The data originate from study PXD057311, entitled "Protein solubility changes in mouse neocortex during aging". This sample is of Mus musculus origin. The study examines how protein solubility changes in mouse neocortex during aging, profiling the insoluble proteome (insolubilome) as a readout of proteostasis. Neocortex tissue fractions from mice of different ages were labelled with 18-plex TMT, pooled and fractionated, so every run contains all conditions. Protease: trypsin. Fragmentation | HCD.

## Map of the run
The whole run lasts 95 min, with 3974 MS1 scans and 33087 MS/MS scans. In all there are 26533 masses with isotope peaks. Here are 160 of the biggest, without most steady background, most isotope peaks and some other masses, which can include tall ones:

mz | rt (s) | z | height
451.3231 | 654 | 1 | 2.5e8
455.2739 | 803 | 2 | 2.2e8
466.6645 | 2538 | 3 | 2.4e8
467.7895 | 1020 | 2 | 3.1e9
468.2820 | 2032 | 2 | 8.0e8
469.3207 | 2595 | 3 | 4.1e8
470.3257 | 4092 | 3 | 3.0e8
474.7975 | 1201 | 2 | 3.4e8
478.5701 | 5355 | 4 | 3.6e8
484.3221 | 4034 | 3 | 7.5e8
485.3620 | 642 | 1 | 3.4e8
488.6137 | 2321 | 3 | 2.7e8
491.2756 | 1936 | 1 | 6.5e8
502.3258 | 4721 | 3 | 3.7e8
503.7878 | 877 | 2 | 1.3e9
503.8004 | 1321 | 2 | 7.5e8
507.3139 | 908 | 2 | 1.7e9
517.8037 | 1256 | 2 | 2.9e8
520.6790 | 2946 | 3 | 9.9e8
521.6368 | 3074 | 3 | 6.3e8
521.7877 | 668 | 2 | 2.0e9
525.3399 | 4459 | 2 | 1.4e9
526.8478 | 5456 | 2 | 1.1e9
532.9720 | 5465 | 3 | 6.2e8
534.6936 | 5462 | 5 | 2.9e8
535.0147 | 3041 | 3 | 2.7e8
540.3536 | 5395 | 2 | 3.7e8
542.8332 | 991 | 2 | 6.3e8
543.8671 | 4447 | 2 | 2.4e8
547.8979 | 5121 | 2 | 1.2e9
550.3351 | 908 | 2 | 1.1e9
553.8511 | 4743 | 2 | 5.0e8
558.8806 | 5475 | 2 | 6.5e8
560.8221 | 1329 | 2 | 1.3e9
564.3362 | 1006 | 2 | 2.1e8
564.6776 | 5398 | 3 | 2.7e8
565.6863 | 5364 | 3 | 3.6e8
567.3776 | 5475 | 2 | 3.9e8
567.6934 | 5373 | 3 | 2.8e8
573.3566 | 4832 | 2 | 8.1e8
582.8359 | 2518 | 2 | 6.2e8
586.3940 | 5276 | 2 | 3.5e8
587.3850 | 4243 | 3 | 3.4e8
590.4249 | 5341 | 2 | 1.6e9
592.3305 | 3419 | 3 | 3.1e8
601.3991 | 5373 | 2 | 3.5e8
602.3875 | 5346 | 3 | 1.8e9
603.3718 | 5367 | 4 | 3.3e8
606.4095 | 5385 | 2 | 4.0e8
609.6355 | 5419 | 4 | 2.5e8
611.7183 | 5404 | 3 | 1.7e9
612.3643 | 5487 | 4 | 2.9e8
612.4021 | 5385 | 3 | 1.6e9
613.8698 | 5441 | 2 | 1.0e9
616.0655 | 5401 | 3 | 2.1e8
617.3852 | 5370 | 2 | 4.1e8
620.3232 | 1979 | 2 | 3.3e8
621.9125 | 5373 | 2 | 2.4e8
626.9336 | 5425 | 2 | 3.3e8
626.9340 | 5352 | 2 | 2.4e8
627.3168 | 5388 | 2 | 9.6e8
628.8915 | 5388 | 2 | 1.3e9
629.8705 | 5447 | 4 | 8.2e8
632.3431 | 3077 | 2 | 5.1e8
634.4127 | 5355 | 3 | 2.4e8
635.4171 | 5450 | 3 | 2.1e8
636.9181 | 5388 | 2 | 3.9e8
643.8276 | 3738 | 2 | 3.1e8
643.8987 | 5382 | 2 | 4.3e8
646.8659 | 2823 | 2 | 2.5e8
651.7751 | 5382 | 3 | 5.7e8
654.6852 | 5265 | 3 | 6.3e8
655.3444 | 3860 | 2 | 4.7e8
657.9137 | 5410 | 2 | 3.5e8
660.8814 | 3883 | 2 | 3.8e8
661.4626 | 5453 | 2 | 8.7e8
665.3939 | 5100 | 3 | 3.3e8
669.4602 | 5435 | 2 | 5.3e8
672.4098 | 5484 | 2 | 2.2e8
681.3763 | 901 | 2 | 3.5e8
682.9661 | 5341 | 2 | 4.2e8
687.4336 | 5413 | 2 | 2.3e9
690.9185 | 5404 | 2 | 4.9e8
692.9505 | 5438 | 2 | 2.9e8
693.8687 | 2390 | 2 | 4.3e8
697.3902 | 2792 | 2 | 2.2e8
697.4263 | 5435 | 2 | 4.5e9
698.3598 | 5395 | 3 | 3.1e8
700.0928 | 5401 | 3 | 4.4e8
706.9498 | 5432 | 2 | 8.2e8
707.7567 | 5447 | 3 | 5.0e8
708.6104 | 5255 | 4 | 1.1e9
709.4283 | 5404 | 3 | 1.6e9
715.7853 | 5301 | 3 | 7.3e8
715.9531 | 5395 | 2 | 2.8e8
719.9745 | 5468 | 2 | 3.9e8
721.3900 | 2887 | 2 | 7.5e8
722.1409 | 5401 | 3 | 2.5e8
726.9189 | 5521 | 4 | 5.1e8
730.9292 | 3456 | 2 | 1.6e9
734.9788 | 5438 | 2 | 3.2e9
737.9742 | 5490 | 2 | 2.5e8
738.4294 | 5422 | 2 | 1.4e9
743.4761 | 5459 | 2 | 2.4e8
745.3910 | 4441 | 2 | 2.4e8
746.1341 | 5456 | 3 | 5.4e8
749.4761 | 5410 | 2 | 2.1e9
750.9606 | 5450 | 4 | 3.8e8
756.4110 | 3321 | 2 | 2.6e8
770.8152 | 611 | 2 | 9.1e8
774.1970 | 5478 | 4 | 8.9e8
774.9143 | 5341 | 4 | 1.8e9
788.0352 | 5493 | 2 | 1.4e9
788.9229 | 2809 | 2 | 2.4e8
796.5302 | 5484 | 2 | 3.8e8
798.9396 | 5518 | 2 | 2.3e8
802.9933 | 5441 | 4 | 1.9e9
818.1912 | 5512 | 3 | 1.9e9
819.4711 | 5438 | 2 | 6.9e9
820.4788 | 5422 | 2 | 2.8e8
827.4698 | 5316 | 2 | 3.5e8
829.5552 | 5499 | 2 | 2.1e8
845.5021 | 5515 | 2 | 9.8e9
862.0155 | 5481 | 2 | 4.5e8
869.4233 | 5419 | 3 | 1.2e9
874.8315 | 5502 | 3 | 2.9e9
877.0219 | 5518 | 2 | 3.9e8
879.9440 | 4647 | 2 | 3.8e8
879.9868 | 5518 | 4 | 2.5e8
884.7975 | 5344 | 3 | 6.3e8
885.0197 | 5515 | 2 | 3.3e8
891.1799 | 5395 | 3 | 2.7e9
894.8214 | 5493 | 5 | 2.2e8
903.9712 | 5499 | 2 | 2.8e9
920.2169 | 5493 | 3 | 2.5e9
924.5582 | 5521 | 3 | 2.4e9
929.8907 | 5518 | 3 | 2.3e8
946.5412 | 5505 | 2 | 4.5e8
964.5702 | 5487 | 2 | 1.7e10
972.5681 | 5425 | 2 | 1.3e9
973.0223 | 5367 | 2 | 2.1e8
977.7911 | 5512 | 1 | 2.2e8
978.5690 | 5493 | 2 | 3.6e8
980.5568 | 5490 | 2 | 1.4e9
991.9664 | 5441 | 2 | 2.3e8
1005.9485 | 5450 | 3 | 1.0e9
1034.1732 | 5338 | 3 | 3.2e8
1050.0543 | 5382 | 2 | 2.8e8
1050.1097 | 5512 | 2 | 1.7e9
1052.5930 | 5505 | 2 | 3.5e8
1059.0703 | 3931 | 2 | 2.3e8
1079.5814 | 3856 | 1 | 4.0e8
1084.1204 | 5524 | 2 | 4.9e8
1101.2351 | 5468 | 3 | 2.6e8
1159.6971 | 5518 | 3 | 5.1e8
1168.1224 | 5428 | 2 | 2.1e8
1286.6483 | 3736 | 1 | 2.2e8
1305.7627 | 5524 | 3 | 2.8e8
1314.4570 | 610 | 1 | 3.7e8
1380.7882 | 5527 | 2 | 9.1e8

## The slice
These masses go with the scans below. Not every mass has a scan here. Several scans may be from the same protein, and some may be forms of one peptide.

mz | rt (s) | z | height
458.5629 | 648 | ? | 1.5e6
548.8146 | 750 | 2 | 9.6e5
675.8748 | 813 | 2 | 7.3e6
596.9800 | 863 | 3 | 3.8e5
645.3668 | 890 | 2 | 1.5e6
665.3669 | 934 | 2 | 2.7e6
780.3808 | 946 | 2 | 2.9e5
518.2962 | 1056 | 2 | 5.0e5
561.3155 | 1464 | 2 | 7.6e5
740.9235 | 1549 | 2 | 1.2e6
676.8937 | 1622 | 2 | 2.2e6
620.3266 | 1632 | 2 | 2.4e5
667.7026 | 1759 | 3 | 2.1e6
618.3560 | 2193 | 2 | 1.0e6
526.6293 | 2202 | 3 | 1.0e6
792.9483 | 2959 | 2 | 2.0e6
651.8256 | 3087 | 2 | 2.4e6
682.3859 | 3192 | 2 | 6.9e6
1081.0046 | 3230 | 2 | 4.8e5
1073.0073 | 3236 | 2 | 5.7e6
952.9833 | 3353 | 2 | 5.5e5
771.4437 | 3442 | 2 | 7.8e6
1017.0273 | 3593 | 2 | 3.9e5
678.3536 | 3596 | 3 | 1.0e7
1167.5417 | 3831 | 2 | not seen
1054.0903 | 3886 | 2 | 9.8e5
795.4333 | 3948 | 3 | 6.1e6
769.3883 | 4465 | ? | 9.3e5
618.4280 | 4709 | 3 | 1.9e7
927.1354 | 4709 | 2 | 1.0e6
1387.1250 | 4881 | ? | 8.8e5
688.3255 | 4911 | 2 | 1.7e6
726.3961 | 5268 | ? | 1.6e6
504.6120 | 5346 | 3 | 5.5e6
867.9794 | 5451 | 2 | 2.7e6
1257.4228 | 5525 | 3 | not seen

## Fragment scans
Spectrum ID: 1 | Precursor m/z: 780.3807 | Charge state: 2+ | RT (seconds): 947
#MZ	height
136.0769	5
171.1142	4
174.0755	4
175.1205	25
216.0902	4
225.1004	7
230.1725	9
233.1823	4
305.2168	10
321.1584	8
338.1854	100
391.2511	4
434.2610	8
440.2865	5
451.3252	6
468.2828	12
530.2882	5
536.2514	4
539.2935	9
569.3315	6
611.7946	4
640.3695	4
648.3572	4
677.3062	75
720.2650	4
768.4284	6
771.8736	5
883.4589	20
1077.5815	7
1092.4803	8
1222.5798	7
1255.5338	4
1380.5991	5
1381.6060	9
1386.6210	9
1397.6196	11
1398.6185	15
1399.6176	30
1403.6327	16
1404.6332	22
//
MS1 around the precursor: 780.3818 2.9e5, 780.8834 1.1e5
Proposed peptide: (tmtpro)-YTAQDHSDYR 99%
Peak annotations:
- 175.1205: y1
- 338.1854: y2
- 677.3062: y5
- 1092.4803: y9
- 468.2828: b1
- 569.3315: b2
- 640.3695: b3
- 768.4284: b4
- 883.4589: b5
- 1222.5798: b8
- 611.7946: b8++
- 321.1584: y2-NH3
- 440.2865: a1
- 771.8736: precursor-NH3++
- 225.1004: HS internal
- 136.0769: immonium Y
- 305.2168: intact tag

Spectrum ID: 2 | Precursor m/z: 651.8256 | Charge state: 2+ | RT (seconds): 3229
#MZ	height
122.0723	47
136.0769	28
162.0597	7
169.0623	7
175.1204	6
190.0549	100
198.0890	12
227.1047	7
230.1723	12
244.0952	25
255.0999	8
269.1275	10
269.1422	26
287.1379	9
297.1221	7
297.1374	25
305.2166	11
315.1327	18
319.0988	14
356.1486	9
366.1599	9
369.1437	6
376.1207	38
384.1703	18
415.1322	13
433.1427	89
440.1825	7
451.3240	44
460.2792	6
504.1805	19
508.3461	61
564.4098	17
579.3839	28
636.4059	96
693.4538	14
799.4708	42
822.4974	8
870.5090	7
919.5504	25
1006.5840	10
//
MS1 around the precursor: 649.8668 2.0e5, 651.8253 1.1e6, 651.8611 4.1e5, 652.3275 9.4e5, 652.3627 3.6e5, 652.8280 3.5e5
Proposed peptide: (ac)-M(ox)EGGAYGAGK(tmtpro) 99%
Peak annotations:
- 451.3240: y1
- 508.3461: y2
- 579.3839: y3
- 636.4059: y4
- 799.4708: y5
- 870.5090: y6
- 190.0549: b1
- 319.0988: b2
- 376.1207: b3
- 433.1427: b4
- 504.1805: b5
- 255.0999: b2-CH4SO
- 369.1437: b4-CH4SO
- 415.1322: b4-H2O
- 440.1825: b5-CH4SO
- 162.0597: a1
- 244.0952: EGG internal
- 315.1327: EGGA internal
- 136.0769: immonium Y
- 305.2166: intact tag

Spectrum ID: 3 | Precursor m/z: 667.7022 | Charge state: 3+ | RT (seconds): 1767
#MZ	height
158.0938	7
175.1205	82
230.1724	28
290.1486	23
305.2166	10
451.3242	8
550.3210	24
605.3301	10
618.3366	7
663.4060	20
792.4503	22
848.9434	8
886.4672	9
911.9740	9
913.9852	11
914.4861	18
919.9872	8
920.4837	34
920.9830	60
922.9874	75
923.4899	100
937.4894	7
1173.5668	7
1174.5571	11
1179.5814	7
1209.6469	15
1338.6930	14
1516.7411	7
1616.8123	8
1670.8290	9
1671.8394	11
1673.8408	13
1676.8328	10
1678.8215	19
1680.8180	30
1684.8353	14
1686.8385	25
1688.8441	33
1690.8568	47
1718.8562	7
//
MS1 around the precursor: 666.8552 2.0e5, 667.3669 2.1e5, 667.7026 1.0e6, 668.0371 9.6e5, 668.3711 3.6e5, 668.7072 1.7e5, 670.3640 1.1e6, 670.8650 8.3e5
Proposed peptide: (tmtpro)-GSTIETEQK(tmtpro)EDR 90%
Peak annotations:
- 175.1205: y1
- 290.1486: y2
- 1209.6469: y7
- 605.3301: y7++
- 1338.6930: y8
- 550.3210: b3
- 663.4060: b4
- 792.4503: b5
- 913.9852: b11++
- 158.0938: y1-NH3
- 305.2166: intact tag
- 914.4861: b11++ iso1

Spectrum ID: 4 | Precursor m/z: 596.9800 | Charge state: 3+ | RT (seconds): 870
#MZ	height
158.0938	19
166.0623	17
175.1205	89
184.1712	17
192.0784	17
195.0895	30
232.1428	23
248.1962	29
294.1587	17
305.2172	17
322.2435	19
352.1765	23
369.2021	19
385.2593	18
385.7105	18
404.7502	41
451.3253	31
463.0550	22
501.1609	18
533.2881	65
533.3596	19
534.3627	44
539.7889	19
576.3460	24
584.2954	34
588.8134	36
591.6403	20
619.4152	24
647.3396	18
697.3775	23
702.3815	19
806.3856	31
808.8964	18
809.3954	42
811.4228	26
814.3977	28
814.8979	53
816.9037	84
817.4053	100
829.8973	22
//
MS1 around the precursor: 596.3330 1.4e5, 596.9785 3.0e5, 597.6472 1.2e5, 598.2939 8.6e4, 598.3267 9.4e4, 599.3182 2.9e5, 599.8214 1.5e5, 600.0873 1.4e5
Proposed peptide: (tmtpro)-EREMQNLSQHGR 99%
Peak annotations:
- 175.1205: y1
- 232.1428: y2
- 369.2021: y3
- 584.2954: y5
- 697.3775: y6
- 811.4228: y7
- 158.0938: y1-NH3
- 352.1765: y3-NH3
- 702.3815: b3-NH3
- 305.2172: intact tag

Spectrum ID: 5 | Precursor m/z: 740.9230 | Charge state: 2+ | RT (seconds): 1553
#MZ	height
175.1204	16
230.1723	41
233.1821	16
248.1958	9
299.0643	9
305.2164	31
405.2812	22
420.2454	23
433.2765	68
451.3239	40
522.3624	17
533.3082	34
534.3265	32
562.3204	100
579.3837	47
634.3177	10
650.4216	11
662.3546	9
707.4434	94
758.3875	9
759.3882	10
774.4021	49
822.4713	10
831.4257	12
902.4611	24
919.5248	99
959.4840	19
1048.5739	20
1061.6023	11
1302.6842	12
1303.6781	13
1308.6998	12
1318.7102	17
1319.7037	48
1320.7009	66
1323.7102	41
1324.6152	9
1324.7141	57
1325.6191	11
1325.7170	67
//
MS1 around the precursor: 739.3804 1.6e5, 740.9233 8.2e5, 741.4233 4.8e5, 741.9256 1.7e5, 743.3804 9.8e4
Proposed peptide: (tmtpro)-QEPDGAGAK(tmtpro) 99%
Peak annotations:
- 451.3239: y1
- 522.3624: y2
- 579.3837: y3
- 650.4216: y4
- 707.4434: y5
- 822.4713: y6
- 919.5248: y7
- 1048.5739: y8
- 433.2765: b1
- 562.3204: b2
- 774.4021: b4
- 831.4257: b5
- 902.4611: b6
- 959.4840: b7
- 405.2812: a1
- 534.3265: a2
- 305.2164: intact tag

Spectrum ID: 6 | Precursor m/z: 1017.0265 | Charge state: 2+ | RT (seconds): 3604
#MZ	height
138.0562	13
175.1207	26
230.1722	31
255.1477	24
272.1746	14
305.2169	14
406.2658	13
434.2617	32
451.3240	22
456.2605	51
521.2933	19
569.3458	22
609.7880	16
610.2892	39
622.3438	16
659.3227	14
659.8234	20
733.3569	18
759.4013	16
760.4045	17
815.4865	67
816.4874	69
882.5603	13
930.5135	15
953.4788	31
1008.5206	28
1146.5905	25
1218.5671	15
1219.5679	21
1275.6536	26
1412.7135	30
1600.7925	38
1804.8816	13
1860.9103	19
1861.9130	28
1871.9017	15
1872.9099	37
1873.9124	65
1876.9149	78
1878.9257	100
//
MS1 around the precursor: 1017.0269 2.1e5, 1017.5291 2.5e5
Proposed peptide: (tmtpro)-ESTHQSEDVFLPSPR 99%
Peak annotations:
- 175.1207: y1
- 272.1746: y2
- 456.2605: y4
- 569.3458: y5
- 815.4865: y7
- 930.5135: y8
- 1146.5905: y10
- 434.2617: b1
- 521.2933: b2
- 622.3438: b3
- 759.4013: b4
- 1218.5671: b8
- 609.7880: b8++
- 659.3227: b9++
- 255.1477: y2-NH3
- 406.2658: a1
- 1008.5206: precursor-NH3++
- 305.2169: intact tag
- 659.8234: b9++ iso1
- 816.4874: y7 iso1
- 1219.5679: b8 iso1

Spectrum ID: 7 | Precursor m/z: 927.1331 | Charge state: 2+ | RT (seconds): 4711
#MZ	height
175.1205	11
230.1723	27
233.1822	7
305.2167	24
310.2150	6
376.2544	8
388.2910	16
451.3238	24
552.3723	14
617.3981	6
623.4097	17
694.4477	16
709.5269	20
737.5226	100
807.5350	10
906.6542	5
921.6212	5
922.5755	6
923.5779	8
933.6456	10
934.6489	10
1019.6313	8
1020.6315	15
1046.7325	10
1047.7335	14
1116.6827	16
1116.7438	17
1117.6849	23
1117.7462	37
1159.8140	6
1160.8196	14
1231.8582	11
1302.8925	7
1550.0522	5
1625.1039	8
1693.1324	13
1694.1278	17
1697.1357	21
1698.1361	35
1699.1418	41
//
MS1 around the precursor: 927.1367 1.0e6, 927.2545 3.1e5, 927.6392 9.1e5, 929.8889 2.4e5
Proposed peptide: (tmtpro)-K(tmtpro)PVIIAATK(tmtpro) 99%
Peak annotations:
- 451.3238: y1
- 552.3723: y2
- 623.4097: y3
- 694.4477: y4
- 807.5350: y5
- 1116.7438: y8
- 737.5226: b1
- 933.6456: b3
- 1046.7325: b4
- 1159.8140: b5
- 709.5269: a1
- 310.2150: PVI internal
- 305.2167: intact tag
- 934.6489: b3 iso1

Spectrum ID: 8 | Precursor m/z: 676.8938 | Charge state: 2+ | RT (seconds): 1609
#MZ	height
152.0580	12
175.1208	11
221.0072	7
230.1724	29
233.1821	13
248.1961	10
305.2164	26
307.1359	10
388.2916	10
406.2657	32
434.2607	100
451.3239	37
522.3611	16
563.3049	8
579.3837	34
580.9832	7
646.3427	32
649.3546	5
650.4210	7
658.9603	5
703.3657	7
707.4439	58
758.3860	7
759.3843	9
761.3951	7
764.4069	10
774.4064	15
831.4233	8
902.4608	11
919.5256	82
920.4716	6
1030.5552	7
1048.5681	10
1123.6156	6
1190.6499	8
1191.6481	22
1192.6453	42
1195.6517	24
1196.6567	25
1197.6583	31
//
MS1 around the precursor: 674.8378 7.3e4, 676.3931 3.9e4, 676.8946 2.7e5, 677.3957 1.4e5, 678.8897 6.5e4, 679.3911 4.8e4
Relative to scan 5, the neutral mass is about 128.06 Da lighter. Shared peaks include scan 5's y1, y2, y3, y4, y5 and y7. Shifted by that mass: that scan's b2 to 434.2607 (b1 here), b4 to 646.3427 (b3 here), b5 to 703.3657 (b4 here), b6 to 774.4064 (b5 here), b7 to 831.4233 (b6 here).
Proposed peptide: (tmtpro)-EPDGAGAK(tmtpro) 99%
Peak annotations:
- 451.3239: y1
- 522.3611: y2
- 579.3837: y3
- 650.4210: y4
- 707.4439: y5
- 919.5256: y7
- 434.2607: b1
- 646.3427: b3
- 703.3657: b4
- 774.4064: b5
- 831.4233: b6
- 902.4608: b7
- 406.2657: a1
- 305.2164: intact tag

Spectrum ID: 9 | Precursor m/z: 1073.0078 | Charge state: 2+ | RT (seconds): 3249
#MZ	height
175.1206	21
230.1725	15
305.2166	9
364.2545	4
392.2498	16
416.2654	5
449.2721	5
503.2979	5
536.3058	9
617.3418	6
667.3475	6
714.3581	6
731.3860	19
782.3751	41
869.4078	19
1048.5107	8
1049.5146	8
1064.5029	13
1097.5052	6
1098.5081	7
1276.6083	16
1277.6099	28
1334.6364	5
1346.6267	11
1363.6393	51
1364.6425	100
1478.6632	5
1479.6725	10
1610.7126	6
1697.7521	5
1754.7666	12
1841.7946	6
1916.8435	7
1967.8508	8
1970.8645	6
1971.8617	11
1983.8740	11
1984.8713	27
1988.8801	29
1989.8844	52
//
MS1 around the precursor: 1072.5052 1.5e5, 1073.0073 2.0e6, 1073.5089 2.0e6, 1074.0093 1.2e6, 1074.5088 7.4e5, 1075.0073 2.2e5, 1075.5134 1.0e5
Proposed peptide: (tmtpro)-SGSMDSPMSTENNSQLR 99%
Peak annotations:
- 175.1206: y1
- 416.2654: y3
- 503.2979: y4
- 617.3418: y5
- 731.3860: y6
- 1048.5107: y9
- 1276.6083: y11
- 1363.6393: y12
- 1478.6632: y13
- 392.2498: b1
- 449.2721: b2
- 536.3058: b3
- 667.3475: b4
- 782.3751: b5
- 869.4078: b6
- 1097.5052: b8
- 714.3581: y6-NH3
- 364.2545: a1
- 1064.5029: precursor-NH3++
- 305.2166: intact tag
- 1049.5146: y9 iso1
- 1098.5081: b8 iso1

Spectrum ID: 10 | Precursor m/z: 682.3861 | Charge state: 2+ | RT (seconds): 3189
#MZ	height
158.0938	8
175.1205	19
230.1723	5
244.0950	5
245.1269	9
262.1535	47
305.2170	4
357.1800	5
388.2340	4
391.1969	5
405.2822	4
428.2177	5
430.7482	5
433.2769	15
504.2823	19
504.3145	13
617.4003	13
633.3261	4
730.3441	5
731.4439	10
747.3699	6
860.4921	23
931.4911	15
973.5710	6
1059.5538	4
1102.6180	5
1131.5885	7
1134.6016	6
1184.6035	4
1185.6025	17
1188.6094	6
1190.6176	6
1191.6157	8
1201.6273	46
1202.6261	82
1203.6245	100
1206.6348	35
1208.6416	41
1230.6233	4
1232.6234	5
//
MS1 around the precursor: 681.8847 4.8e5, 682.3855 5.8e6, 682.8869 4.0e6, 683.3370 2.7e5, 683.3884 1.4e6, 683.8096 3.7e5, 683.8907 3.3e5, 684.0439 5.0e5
Proposed peptide: (tmtpro)-QALNEIESR 99%
Peak annotations:
- 175.1205: y1
- 262.1535: y2
- 391.1969: y3
- 504.2823: y4
- 633.3261: y5
- 747.3699: y6
- 931.4911: y8
- 433.2769: b1
- 504.3145: b2
- 617.4003: b3
- 731.4439: b4
- 860.4921: b5
- 973.5710: b6
- 1102.6180: b7
- 158.0938: y1-NH3
- 245.1269: y2-NH3
- 730.3441: y6-NH3
- 405.2822: a1
- 357.1800: LNE internal
- 428.2177: ALNE internal
- 305.2170: intact tag

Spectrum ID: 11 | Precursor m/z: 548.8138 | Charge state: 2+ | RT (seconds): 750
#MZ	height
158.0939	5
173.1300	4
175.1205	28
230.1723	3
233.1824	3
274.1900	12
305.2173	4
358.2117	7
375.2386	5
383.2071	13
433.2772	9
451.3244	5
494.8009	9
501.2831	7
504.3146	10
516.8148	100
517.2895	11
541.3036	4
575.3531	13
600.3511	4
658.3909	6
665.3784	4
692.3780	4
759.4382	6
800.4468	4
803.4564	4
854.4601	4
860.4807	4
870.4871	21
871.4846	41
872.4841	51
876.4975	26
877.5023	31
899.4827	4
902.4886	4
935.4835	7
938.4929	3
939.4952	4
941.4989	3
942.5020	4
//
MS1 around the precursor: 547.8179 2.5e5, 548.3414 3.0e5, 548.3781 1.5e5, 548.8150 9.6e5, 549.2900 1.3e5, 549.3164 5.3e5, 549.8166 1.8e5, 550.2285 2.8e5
Proposed peptide: (tmtpro)-QAAM(ox)TVR 99%
Peak annotations:
- 175.1205: y1
- 274.1900: y2
- 375.2386: y3
- 433.2772: b1
- 504.3146: b2
- 575.3531: b3
- 158.0939: y1-NH3
- 358.2117: y3-NH3
- 600.3511: y6-CH4SO
- 658.3909: b4-CH4SO
- 759.4382: b5-CH4SO
- 516.8148: precursor-CH4SO++
- 305.2173: intact tag

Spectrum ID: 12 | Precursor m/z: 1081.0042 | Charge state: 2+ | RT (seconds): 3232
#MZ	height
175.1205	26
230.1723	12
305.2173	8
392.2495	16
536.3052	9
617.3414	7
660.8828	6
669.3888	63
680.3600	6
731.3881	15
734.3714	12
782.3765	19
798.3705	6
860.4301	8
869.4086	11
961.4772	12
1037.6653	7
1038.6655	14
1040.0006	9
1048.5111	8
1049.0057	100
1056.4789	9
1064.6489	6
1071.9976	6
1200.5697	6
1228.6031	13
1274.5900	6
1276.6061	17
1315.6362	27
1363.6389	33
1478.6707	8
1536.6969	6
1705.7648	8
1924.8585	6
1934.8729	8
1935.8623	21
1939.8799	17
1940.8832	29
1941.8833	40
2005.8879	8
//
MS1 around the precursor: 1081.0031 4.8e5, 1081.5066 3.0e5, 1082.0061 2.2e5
Relative to scan 9, this peptide measures about 15.99 Da heavier. Recurring here: that scan's b3, y1, y5, y6, y9, y11, y12 and y13. Moved by the same mass: scan 9's b5 to 798.3705.
Proposed peptide: (tmtpro)-SGSM(ox)DSPMSTENNSQLR 99%
Peak annotations:
- 175.1205: y1
- 617.3414: y5
- 731.3881: y6
- 860.4301: y7
- 961.4772: y8
- 1048.5111: y9
- 1276.6061: y11
- 1363.6389: y12
- 1478.6707: y13
- 392.2495: b1
- 536.3052: b3
- 798.3705: b5
- 1705.7648: y16-CH4SO
- 734.3714: b5-CH4SO
- 1049.0057: precursor-CH4SO++
- 1071.9976: precursor-H2O++
- 305.2173: intact tag

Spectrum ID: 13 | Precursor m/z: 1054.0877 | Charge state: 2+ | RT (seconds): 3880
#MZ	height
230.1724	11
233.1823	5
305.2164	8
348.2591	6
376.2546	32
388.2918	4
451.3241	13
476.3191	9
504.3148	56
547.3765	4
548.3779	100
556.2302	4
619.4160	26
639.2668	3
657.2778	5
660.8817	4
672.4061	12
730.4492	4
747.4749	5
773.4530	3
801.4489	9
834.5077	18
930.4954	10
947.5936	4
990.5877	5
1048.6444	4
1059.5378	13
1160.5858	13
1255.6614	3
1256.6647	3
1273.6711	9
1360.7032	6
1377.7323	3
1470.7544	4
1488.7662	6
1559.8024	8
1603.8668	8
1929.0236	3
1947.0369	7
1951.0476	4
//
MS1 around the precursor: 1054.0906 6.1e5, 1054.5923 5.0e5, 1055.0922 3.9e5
Proposed peptide: (tmtpro)-AQPAEEETLSQAPK(tmtpro) 99%
Peak annotations:
- 451.3241: y1
- 548.3779: y2
- 619.4160: y3
- 747.4749: y4
- 834.5077: y5
- 947.5936: y6
- 1048.6444: y7
- 1603.8668: y12
- 376.2546: b1
- 504.3148: b2
- 672.4061: b4
- 801.4489: b5
- 930.4954: b6
- 1059.5378: b7
- 1160.5858: b8
- 1273.6711: b9
- 1360.7032: b10
- 1488.7662: b11
- 1559.8024: b12
- 730.4492: y4-NH3
- 1255.6614: b9-H2O
- 1470.7544: b11-H2O
- 348.2591: a1
- 476.3191: a2
- 773.4530: a5
- 556.2302: PAEEE internal
- 657.2778: PAEEET internal
- 305.2164: intact tag
- 1256.6647: b9-H2O iso1

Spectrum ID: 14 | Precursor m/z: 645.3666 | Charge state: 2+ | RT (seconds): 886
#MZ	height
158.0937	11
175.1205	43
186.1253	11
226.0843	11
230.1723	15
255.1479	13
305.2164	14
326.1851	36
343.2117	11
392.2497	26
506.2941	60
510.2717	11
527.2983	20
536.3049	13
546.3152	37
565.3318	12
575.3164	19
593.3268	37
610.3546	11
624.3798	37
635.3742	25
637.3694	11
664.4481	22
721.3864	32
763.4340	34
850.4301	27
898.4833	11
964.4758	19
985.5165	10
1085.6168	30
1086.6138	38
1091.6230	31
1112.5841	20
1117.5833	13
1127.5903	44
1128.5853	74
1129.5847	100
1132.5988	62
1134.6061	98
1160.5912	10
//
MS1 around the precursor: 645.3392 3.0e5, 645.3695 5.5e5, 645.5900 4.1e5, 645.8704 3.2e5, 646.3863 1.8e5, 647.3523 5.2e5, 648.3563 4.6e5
Proposed peptide: (tmtpro)-SSGVQPSPAR 99%
Peak annotations:
- 175.1205: y1
- 343.2117: y3
- 527.2983: y5
- 898.4833: y9
- 392.2497: b1
- 536.3049: b3
- 635.3742: b4
- 763.4340: b5
- 158.0937: y1-NH3
- 326.1851: y3-NH3
- 510.2717: y5-NH3
- 255.1479: y5-H2O++
- 305.2164: intact tag

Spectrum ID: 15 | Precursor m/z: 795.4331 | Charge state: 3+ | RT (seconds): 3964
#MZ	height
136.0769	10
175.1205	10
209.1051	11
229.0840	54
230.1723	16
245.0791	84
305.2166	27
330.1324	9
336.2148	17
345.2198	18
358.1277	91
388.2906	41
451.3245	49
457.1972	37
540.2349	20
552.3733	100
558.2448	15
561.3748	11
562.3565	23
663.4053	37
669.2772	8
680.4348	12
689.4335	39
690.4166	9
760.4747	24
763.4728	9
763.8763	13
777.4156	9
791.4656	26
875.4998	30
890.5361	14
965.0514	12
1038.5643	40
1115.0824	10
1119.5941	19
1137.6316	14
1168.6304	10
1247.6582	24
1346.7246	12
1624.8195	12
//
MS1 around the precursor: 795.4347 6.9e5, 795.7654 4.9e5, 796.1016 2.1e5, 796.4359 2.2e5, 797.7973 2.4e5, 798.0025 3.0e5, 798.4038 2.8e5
Proposed peptide: (ac)-ADEVTEK(tmtpro)QVYDAHTK(tmtpro) 99%
Peak annotations:
- 451.3245: y1
- 552.3733: y2
- 689.4335: y3
- 345.2198: y3++
- 760.4747: y4
- 875.4998: y5
- 1038.5643: y6
- 1137.6316: y7
- 229.0840: b2
- 358.1277: b3
- 457.1972: b4
- 558.2448: b5
- 1119.5941: b7
- 1247.6582: b8
- 1346.7246: b9
- 1624.8195: b11
- 336.2148: y3-H2O++
- 540.2349: b5-H2O
- 669.2772: b6-H2O
- 330.1324: a3
- 209.1051: AH internal
- 245.0791: DE internal
- 561.3748: K(tmtpro)Q internal
- 562.3565: EK(tmtpro) internal
- 663.4053: TEK(tmtpro) internal
- 690.4166: EK(tmtpro)Q internal
- 791.4656: TEK(tmtpro)Q internal
- 136.0769: immonium Y
- 305.2166: intact tag

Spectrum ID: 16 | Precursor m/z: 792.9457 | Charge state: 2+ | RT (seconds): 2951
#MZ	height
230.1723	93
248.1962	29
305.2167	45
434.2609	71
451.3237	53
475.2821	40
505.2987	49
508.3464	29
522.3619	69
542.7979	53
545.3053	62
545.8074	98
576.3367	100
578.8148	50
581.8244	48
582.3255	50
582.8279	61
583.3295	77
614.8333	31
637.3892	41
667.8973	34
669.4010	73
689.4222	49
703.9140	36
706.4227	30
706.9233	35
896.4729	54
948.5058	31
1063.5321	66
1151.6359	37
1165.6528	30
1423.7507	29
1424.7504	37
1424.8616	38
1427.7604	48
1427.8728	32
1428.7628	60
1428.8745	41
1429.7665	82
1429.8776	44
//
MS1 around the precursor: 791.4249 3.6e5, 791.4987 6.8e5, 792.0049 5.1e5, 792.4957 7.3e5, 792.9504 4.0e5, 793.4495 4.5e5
Proposed peptide: (tmtpro)-EAALGSDDAK(tmtpro) 99%
Peak annotations:
- 451.3237: y1
- 522.3619: y2
- 637.3892: y3
- 896.4729: y6
- 1151.6359: y9
- 434.2609: b1
- 505.2987: b2
- 576.3367: b3
- 689.4222: b4
- 948.5058: b7
- 1063.5321: b8
- 305.2167: intact tag

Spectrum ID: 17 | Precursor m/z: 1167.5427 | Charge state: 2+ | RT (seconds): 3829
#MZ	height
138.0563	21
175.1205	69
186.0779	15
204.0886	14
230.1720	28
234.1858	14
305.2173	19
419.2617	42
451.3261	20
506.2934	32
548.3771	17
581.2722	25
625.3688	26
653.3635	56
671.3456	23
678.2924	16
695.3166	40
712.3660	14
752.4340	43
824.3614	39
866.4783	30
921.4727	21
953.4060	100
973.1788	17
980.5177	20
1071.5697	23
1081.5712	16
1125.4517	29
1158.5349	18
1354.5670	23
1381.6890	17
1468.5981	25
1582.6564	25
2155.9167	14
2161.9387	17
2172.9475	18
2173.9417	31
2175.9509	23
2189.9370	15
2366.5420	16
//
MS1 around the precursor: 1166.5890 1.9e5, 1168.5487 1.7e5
Proposed peptide: (tmtpro)-NSFVNNTQGDEENGFSDR 99%
Peak annotations:
- 175.1205: y1
- 581.2722: y5
- 695.3166: y6
- 824.3614: y7
- 953.4060: y8
- 1125.4517: y10
- 1354.5670: y12
- 1468.5981: y13
- 1582.6564: y14
- 419.2617: b1
- 506.2934: b2
- 653.3635: b3
- 752.4340: b4
- 866.4783: b5
- 980.5177: b6
- 1081.5712: b7
- 1381.6890: b10
- 678.2924: y6-NH3
- 625.3688: a3
- 1158.5349: precursor-H2O++
- 305.2173: intact tag

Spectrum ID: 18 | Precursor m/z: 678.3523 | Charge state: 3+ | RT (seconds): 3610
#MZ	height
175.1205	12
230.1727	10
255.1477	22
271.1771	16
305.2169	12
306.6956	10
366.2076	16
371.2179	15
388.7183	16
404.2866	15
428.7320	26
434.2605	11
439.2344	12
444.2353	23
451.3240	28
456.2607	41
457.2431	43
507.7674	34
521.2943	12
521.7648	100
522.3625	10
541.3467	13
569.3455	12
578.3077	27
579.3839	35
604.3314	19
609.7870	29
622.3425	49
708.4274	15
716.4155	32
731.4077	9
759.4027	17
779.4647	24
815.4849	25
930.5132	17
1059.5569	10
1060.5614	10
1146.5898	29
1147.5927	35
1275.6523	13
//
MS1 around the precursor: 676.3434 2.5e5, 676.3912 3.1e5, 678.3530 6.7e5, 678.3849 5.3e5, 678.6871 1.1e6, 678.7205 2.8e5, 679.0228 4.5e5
Same neutral mass as scan 6, at another charge and at about the same time. Shared peaks include that scan's b4, b8++, y1, y4, y5, y7, y8 and y10.
Proposed peptide: (tmtpro)-ESTHQSEDVFLPSPR 99%
Peak annotations:
- 175.1205: y1
- 456.2607: y4
- 569.3455: y5
- 716.4155: y6
- 815.4849: y7
- 930.5132: y8
- 1059.5569: y9
- 1146.5898: y10
- 434.2605: b1
- 521.2943: b2
- 622.3425: b3
- 759.4027: b4
- 444.2353: b5++
- 609.7870: b8++
- 255.1477: y2-NH3
- 439.2344: y4-NH3
- 457.2431: y8-NH3++
- 521.7648: y9-NH3++
- 604.3314: b3-H2O
- 731.4077: a4
- 305.2169: intact tag
- 1060.5614: y9 iso1
- 1147.5927: y10 iso1

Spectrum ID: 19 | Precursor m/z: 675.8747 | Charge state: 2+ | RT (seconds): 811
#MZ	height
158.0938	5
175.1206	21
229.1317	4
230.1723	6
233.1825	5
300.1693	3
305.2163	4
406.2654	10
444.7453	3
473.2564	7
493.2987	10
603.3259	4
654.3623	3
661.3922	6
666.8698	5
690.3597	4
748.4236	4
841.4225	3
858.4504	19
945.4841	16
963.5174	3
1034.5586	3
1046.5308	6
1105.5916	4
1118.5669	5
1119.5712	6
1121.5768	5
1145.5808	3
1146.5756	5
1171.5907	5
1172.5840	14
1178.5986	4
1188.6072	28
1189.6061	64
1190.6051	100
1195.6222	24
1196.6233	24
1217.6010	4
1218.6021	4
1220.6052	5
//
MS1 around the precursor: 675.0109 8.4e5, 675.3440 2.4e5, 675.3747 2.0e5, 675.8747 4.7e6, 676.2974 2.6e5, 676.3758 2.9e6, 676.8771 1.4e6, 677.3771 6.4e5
Proposed peptide: (tmtpro)-TSPASGTGAAAR 99%
Peak annotations:
- 175.1206: y1
- 603.3259: y7
- 690.3597: y8
- 858.4504: y10
- 945.4841: y11
- 406.2654: b1
- 493.2987: b2
- 661.3922: b4
- 748.4236: b5
- 963.5174: b8
- 1034.5586: b9
- 1105.5916: b10
- 158.0938: y1-NH3
- 229.1317: y2-NH3
- 300.1693: y3-NH3
- 841.4225: y10-NH3
- 666.8698: precursor-H2O++
- 305.2163: intact tag

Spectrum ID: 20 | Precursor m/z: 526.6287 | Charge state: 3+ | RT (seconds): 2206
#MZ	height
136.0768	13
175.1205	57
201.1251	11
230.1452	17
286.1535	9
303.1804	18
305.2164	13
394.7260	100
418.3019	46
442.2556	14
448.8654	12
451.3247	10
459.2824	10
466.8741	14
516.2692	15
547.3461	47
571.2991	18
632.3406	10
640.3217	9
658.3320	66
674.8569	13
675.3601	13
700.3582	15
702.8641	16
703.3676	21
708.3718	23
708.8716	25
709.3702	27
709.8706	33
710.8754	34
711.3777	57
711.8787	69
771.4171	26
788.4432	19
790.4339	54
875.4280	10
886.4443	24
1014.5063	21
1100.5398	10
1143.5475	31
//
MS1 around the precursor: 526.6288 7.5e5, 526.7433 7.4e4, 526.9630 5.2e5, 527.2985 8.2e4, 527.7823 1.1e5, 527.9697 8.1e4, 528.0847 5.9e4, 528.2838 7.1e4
Proposed peptide: (tmtpro)-LEQDLSERQR 99%
Peak annotations:
- 175.1205: y1
- 303.1804: y2
- 459.2824: y3
- 230.1452: y3++
- 675.3601: y5
- 788.4432: y6
- 394.7260: y6++
- 516.2692: y8++
- 418.3019: b1
- 547.3461: b2
- 790.4339: b4
- 286.1535: y2-NH3
- 442.2556: y3-NH3
- 571.2991: y4-NH3
- 658.3320: y5-NH3
- 771.4171: y6-NH3
- 886.4443: y7-NH3
- 1014.5063: y8-NH3
- 1143.5475: y9-NH3
- 201.1251: LS internal
- 305.2164: intact tag

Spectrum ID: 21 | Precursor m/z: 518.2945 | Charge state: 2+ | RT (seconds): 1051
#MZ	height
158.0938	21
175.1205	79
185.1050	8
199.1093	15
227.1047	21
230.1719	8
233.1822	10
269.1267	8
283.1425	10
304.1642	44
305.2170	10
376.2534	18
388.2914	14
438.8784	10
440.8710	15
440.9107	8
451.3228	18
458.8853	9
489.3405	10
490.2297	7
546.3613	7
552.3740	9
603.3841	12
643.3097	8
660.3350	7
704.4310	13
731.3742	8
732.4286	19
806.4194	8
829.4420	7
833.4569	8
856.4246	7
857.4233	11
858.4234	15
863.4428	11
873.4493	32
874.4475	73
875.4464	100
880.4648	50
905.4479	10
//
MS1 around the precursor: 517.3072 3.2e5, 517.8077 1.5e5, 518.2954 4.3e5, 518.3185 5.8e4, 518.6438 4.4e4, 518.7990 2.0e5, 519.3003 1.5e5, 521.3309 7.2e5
Proposed peptide: (tmtpro)-ALGGEER 99%
Peak annotations:
- 175.1205: y1
- 304.1642: y2
- 490.2297: y4
- 660.3350: y6
- 376.2534: b1
- 489.3405: b2
- 546.3613: b3
- 603.3841: b4
- 732.4286: b5
- 158.0938: y1-NH3
- 643.3097: y6-NH3
- 704.4310: a5
- 305.2170: intact tag

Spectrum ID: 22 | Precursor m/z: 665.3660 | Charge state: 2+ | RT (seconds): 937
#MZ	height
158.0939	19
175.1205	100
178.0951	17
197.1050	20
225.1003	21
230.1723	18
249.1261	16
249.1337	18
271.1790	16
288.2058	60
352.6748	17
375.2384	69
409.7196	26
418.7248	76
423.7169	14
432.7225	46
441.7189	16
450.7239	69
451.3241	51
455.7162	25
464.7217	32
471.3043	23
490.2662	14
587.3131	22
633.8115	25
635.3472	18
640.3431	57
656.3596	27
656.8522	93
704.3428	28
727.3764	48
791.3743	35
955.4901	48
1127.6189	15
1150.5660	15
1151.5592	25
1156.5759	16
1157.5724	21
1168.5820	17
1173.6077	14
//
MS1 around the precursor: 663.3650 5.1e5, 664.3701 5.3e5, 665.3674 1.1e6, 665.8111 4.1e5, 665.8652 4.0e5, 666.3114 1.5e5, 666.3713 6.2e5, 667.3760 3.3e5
Proposed peptide: (tmtpro)-YSREDSIR 98%
Peak annotations:
- 175.1205: y1
- 288.2058: y2
- 375.2384: y3
- 490.2662: y4
- 955.4901: b5
- 158.0939: y1-NH3
- 271.1790: y2-NH3
- 656.3596: precursor-H2O++
- 656.8522: precursor-NH3++

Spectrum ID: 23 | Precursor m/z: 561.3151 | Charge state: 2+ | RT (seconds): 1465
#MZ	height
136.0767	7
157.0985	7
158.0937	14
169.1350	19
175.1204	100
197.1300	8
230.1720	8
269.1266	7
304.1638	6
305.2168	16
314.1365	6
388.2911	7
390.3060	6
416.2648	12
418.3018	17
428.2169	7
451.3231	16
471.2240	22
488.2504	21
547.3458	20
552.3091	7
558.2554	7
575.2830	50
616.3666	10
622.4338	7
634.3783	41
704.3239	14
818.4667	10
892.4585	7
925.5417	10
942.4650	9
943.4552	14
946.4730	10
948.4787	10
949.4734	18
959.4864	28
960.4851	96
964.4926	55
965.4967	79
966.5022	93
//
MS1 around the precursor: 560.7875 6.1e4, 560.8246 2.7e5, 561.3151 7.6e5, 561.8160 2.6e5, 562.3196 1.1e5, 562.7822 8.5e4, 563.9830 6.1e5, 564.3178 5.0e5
Proposed peptide: (tmtpro)-LESPSER 99%
Peak annotations:
- 175.1204: y1
- 304.1638: y2
- 488.2504: y4
- 575.2830: y5
- 704.3239: y6
- 418.3018: b1
- 547.3458: b2
- 634.3783: b3
- 818.4667: b5
- 158.0937: y1-NH3
- 471.2240: y4-NH3
- 558.2554: y5-NH3
- 616.3666: b3-H2O
- 390.3060: a1
- 552.3091: precursor-H2O++
- 314.1365: ESP internal
- 305.2168: intact tag

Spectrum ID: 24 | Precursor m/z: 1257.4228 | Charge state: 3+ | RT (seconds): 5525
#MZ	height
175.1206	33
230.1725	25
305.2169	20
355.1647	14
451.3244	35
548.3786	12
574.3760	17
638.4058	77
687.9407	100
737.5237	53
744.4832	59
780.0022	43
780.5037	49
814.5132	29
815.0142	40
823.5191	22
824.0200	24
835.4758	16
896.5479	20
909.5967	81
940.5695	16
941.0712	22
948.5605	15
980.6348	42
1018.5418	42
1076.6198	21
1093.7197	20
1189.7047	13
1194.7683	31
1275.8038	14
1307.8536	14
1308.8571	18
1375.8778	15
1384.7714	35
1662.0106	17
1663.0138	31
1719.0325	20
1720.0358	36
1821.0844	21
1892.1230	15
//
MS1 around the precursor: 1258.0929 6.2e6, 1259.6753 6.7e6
Proposed peptide: (tmtpro)-K(tmtpro)PEIAQVIASYAATGPEQLTLAPGQLILIR 99%
Peak annotations:
- 175.1206: y1
- 909.5967: y8
- 980.6348: y9
- 1093.7197: y10
- 1194.7683: y11
- 1307.8536: y12
- 1662.0106: y15
- 1719.0325: y16
- 737.5237: b1
- 574.3760: b5++
- 1275.8038: b6
- 638.4058: b6++
- 687.9407: b7++
- 744.4832: b8++
- 780.0022: b9++
- 823.5191: b10++
- 940.5695: b12++
- 814.5132: b10-H2O++
- 355.1647: PEQ internal
- 305.2169: intact tag
- 780.5037: b9++ iso1
- 815.0142: b10-H2O++ iso1
- 824.0200: b10++ iso1
- 941.0712: b12++ iso1
- 1308.8571: y12 iso1
- 1663.0138: y15 iso1
- 1720.0358: y16 iso1

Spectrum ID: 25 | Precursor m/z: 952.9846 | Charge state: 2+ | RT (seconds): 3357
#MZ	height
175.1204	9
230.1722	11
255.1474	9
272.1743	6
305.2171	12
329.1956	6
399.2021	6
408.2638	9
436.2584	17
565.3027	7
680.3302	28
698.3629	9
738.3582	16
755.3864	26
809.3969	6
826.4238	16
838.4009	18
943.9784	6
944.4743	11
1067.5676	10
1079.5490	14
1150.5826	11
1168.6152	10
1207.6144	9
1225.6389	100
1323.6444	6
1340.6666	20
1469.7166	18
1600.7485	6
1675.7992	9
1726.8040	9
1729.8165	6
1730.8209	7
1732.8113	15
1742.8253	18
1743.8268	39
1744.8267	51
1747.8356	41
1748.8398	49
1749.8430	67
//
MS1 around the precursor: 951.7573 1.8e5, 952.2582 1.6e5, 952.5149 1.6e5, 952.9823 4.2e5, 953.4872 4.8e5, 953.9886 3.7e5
Proposed peptide: (tmtpro)-MEDGTLQAGPGGASGPR 99%
Peak annotations:
- 175.1204: y1
- 272.1743: y2
- 329.1956: y3
- 698.3629: y8
- 755.3864: y9
- 826.4238: y10
- 1067.5676: y12
- 1168.6152: y13
- 1225.6389: y14
- 1340.6666: y15
- 1469.7166: y16
- 436.2584: b1
- 565.3027: b2
- 680.3302: b3
- 838.4009: b5
- 1079.5490: b7
- 1150.5826: b8
- 1207.6144: b9
- 255.1474: y2-NH3
- 399.2021: y4-NH3
- 738.3582: y9-NH3
- 809.3969: y10-NH3
- 1323.6444: y15-NH3
- 408.2638: a1
- 943.9784: precursor-H2O++
- 944.4743: precursor-NH3++
- 305.2171: intact tag

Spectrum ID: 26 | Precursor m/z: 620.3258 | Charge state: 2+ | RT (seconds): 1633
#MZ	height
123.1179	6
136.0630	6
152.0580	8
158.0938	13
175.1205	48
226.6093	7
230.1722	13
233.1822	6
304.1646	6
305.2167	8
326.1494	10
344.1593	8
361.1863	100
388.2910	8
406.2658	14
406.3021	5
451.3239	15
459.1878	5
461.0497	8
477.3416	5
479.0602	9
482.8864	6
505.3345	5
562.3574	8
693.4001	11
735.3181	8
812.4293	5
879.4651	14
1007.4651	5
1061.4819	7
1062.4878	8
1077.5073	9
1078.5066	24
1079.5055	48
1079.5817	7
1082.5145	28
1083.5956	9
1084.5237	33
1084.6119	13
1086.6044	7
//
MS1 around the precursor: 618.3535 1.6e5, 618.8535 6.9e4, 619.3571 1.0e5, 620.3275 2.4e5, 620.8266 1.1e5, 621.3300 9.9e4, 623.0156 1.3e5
Proposed peptide: (tmtpro)-TVGMADGER 99%
Peak annotations:
- 175.1205: y1
- 304.1646: y2
- 361.1863: y3
- 735.3181: y7
- 406.2658: b1
- 505.3345: b2
- 562.3574: b3
- 693.4001: b4
- 879.4651: b6
- 158.0938: y1-NH3
- 344.1593: y3-NH3
- 459.1878: y4-NH3
- 477.3416: a2
- 305.2167: intact tag

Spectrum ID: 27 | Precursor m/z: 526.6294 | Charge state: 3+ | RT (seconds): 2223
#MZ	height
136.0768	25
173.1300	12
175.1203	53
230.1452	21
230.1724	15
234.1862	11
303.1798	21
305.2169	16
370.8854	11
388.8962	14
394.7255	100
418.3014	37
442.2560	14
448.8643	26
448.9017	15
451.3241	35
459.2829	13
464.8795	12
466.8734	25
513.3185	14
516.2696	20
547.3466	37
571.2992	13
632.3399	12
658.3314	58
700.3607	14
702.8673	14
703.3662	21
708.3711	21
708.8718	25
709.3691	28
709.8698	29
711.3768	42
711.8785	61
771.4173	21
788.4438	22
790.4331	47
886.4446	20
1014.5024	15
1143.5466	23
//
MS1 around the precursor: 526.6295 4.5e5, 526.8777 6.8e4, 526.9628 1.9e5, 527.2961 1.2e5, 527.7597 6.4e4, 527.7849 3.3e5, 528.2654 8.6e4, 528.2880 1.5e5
Same precursor as scan 20 and at about the same time. The peaks in common include that scan's b4, y1, y2, y3, y3++, y6, y6++ and y8++.
Proposed peptide: (tmtpro)-LEQDLSERQR 99%
Peak annotations:
- 175.1203: y1
- 303.1798: y2
- 459.2829: y3
- 230.1452: y3++
- 788.4438: y6
- 394.7255: y6++
- 516.2696: y8++
- 418.3014: b1
- 547.3466: b2
- 790.4331: b4
- 442.2560: y3-NH3
- 571.2992: y4-NH3
- 658.3314: y5-NH3
- 771.4173: y6-NH3
- 886.4446: y7-NH3
- 1014.5024: y8-NH3
- 1143.5466: y9-NH3
- 305.2169: intact tag

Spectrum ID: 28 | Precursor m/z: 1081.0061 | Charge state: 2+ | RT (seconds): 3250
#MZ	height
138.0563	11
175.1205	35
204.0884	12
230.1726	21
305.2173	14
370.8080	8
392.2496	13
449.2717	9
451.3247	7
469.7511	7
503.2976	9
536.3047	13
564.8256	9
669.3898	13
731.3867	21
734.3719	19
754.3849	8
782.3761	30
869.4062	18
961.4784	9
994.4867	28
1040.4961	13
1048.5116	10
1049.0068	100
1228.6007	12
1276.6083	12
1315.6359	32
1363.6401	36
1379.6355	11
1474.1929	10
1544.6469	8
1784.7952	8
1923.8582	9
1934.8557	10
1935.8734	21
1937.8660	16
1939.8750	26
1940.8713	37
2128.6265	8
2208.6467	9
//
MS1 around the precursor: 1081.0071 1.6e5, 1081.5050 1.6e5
The same precursor as scan 12 and at about the same time. A modification may sit on another residue here, which would move the fragments between the two sites. Recurring here: that scan's b1, b3, y1, y6, y8 and y9.
Proposed peptide: (tmtpro)-SGSMDSPM(ox)STENNSQLR 98%
Peak annotations:
- 175.1205: y1
- 503.2976: y4
- 731.3867: y6
- 961.4784: y8
- 1048.5116: y9
- 1379.6355: y12
- 392.2496: b1
- 449.2717: b2
- 536.3047: b3
- 782.3761: b5
- 869.4062: b6
- 1228.6007: y11-CH4SO
- 1315.6359: y12-CH4SO
- 1049.0068: precursor-CH4SO++
- 305.2173: intact tag

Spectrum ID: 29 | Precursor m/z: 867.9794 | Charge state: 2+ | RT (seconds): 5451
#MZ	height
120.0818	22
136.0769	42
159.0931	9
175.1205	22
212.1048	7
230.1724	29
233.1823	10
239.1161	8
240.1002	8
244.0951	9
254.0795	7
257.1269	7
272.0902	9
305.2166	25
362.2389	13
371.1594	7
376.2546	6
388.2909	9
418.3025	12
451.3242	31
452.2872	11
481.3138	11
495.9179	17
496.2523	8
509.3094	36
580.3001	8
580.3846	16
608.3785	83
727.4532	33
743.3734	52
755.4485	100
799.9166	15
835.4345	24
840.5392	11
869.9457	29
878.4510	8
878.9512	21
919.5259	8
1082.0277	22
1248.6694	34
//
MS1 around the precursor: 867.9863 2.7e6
Proposed peptide: (tmtpro)-FYSSFSGGFK(tmtpro) 60%; none of these 40%
Peak annotations:
- 451.3242: y1
- 452.2872: b1
- 120.0818: immonium F
- 136.0769: immonium Y
- 305.2166: intact tag

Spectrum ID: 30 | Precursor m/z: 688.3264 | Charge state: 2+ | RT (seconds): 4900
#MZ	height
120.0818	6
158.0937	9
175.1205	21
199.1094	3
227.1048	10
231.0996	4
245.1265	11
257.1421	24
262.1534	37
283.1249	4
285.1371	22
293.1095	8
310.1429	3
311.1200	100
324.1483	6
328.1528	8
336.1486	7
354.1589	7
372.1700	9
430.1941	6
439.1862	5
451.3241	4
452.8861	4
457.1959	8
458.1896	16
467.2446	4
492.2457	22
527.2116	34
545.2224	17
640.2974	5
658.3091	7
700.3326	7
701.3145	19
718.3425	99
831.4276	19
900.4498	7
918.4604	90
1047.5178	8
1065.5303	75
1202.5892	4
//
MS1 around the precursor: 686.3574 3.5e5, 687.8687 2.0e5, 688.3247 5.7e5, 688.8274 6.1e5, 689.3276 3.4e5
Proposed peptide: (ac)-MHFSIPETESR 99%
Peak annotations:
- 175.1205: y1
- 262.1534: y2
- 492.2457: y4
- 718.3425: y6
- 831.4276: y7
- 918.4604: y8
- 1065.5303: y9
- 1202.5892: y10
- 311.1200: b2
- 458.1896: b3
- 545.2224: b4
- 658.3091: b5
- 158.0937: y1-NH3
- 245.1265: y2-NH3
- 700.3326: y6-H2O
- 701.3145: y6-NH3
- 900.4498: y8-H2O
- 1047.5178: y9-H2O
- 293.1095: b2-H2O
- 527.2116: b4-H2O
- 640.2974: b5-H2O
- 283.1249: a2
- 430.1941: a3
- 199.1094: PE-CO internal
- 227.1048: PE internal
- 231.0996: ET internal
- 257.1421: HF-CO internal
- 285.1371: HF internal
- 310.1429: PET-H2O internal
- 328.1528: PET internal
- 354.1589: HFS-H2O internal
- 372.1700: HFS internal
- 457.1959: PETE internal
- 120.0818: immonium F

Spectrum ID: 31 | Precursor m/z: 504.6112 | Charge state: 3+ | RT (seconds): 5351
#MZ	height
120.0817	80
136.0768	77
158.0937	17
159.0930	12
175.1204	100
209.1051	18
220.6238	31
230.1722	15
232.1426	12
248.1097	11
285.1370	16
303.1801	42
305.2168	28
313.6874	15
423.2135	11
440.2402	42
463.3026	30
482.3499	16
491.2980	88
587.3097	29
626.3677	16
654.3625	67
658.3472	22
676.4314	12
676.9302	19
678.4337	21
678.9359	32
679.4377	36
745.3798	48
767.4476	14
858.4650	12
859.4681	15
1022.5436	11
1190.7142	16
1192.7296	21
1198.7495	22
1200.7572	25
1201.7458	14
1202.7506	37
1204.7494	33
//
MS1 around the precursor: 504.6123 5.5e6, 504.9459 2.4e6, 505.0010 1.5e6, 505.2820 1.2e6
Proposed peptide: (tmtpro)-WYLSAFHAGR 99%
Peak annotations:
- 175.1204: y1
- 232.1426: y2
- 303.1801: y3
- 440.2402: y4
- 220.6238: y4++
- 587.3097: y5
- 658.3472: y6
- 745.3798: y7
- 858.4650: y8
- 491.2980: b1
- 654.3625: b2
- 767.4476: b3
- 158.0937: y1-NH3
- 423.2135: y4-NH3
- 463.3026: a1
- 626.3677: a2
- 209.1051: HA internal
- 285.1370: FH internal
- 120.0817: immonium F
- 136.0768: immonium Y
- 159.0930: immonium W
- 305.2168: intact tag

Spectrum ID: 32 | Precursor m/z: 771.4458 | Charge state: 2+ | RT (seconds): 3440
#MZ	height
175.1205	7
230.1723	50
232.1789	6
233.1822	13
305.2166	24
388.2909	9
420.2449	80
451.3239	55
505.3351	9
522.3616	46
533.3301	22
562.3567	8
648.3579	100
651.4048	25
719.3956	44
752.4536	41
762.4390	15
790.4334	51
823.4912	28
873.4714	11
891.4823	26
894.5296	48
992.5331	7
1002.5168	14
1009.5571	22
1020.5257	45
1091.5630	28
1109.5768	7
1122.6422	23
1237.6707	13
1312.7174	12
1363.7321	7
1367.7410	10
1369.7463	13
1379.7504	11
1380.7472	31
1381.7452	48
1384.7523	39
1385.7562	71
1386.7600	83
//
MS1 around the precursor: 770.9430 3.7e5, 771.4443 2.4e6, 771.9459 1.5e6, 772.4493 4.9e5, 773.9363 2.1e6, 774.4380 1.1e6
Proposed peptide: (tmtpro)-DIDAATEAK(tmtpro) 99%
Peak annotations:
- 451.3239: y1
- 522.3616: y2
- 651.4048: y3
- 752.4536: y4
- 823.4912: y5
- 894.5296: y6
- 1009.5571: y7
- 1122.6422: y8
- 420.2449: b1
- 533.3301: b2
- 648.3579: b3
- 719.3956: b4
- 790.4334: b5
- 891.4823: b6
- 1020.5257: b7
- 1091.5630: b8
- 992.5331: y7-NH3
- 873.4714: b6-H2O
- 1002.5168: b7-H2O
- 505.3351: a2
- 762.4390: precursor-H2O++
- 305.2166: intact tag

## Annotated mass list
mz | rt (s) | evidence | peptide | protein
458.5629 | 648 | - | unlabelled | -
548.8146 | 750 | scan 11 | (tmtpro)-QAAM(ox)TVR | Arhgef9
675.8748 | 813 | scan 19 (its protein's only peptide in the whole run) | (tmtpro)-TSPASGTGAAAR | Shisa7 (rests on one peptide)
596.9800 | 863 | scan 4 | (tmtpro)-EREMQNLSQHGR | Scamp1
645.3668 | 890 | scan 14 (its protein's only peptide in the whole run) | (tmtpro)-SSGVQPSPAR | Dab2ip (rests on one peptide)
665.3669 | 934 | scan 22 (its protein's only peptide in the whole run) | (tmtpro)-YSREDSIR | Psd3 (rests on one peptide)
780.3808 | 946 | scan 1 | (tmtpro)-YTAQDHSDYR | Arhgef9
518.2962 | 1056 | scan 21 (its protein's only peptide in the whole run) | (tmtpro)-ALGGEER | Rbm34 (rests on one peptide)
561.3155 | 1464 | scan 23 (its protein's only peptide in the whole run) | (tmtpro)-LESPSER | Cybc1 (rests on one peptide)
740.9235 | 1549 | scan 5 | (tmtpro)-QEPDGAGAK(tmtpro) | a variant or close relative of Dgkz
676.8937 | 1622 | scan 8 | (tmtpro)-EPDGAGAK(tmtpro) | Dgkz
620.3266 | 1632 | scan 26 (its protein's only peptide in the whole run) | (tmtpro)-TVGMADGER | Vps13d (rests on one peptide)
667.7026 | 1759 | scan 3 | (tmtpro)-GSTIETEQK(tmtpro)EDR | Enah
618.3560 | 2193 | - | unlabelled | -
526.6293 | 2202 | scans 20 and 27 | (tmtpro)-LEQDLSERQR | Lrsam1
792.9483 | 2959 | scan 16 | (tmtpro)-EAALGSDDAK(tmtpro) | Stat2
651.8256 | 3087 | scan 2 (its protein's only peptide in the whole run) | (ac)-M(ox)EGGAYGAGK(tmtpro) | Syngr1 (rests on one peptide)
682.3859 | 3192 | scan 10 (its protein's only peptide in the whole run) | (tmtpro)-QALNEIESR | Stx2 (rests on one peptide)
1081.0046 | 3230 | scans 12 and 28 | (tmtpro)-SGSM(ox)DSPMSTENNSQLR | Vwa5a
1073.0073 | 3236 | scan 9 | (tmtpro)-SGSMDSPMSTENNSQLR | Vwa5a
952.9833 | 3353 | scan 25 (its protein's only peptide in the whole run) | (tmtpro)-MEDGTLQAGPGGASGPR | Polg (rests on one peptide)
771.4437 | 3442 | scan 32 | (tmtpro)-DIDAATEAK(tmtpro) | Osbpl9
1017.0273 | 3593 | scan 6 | (tmtpro)-ESTHQSEDVFLPSPR | Arhgap5
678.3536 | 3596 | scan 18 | (tmtpro)-ESTHQSEDVFLPSPR | Arhgap5
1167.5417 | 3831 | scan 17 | (tmtpro)-NSFVNNTQGDEENGFSDR | Arhgap5
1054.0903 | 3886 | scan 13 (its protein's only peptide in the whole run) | (tmtpro)-AQPAEEETLSQAPK(tmtpro) | Arhgef25 (rests on one peptide)
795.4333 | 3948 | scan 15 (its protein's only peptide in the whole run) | (ac)-ADEVTEK(tmtpro)QVYDAHTK(tmtpro) | Cav1 (rests on one peptide)
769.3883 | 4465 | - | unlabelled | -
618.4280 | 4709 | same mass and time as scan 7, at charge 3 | (tmtpro)-K(tmtpro)PVIIAATK(tmtpro) | Arhgap5
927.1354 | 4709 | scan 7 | (tmtpro)-K(tmtpro)PVIIAATK(tmtpro) | Arhgap5
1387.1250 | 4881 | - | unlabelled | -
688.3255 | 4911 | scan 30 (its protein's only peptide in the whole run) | (ac)-MHFSIPETESR | Snx17 (rests on one peptide)
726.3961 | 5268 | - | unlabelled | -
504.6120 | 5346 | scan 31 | (tmtpro)-WYLSAFHAGR | Osbpl9
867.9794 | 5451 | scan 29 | (tmtpro)-FYSSFSGGFK(tmtpro) (uncertain) | Vwa5a, if the peptide is right
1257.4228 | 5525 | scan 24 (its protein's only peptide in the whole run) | (tmtpro)-K(tmtpro)PEIAQVIASYAATGPEQLTLAPGQLILIR | Itsn1 (rests on one peptide)

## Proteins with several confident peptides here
- Scans 1 and 11: 2 peptides of Rho guanine nucleotide exchange factor 9 (Arhgef9, Q3UTH8). These scans cover residues 259-268 and 444-450 of its 516 residues.
- Scans 5 and 8: 2 peptides of Diacylglycerol kinase (Dgkz, A2AHJ7) or of its close relatives.
- Scans 6, 7, 17 and 18: 3 peptides of Rho GTPase-activating protein 5 (Arhgap5, P97393). These scans cover residues 192-200, 956-970 and 1124-1141 of its 1503 residues.
- Scans 31 and 32: 2 peptides of Oxysterol-binding protein-related protein 9 (Osbpl9, A2A8Z1). These scans cover residues 436-445 and 680-688 of its 736 residues.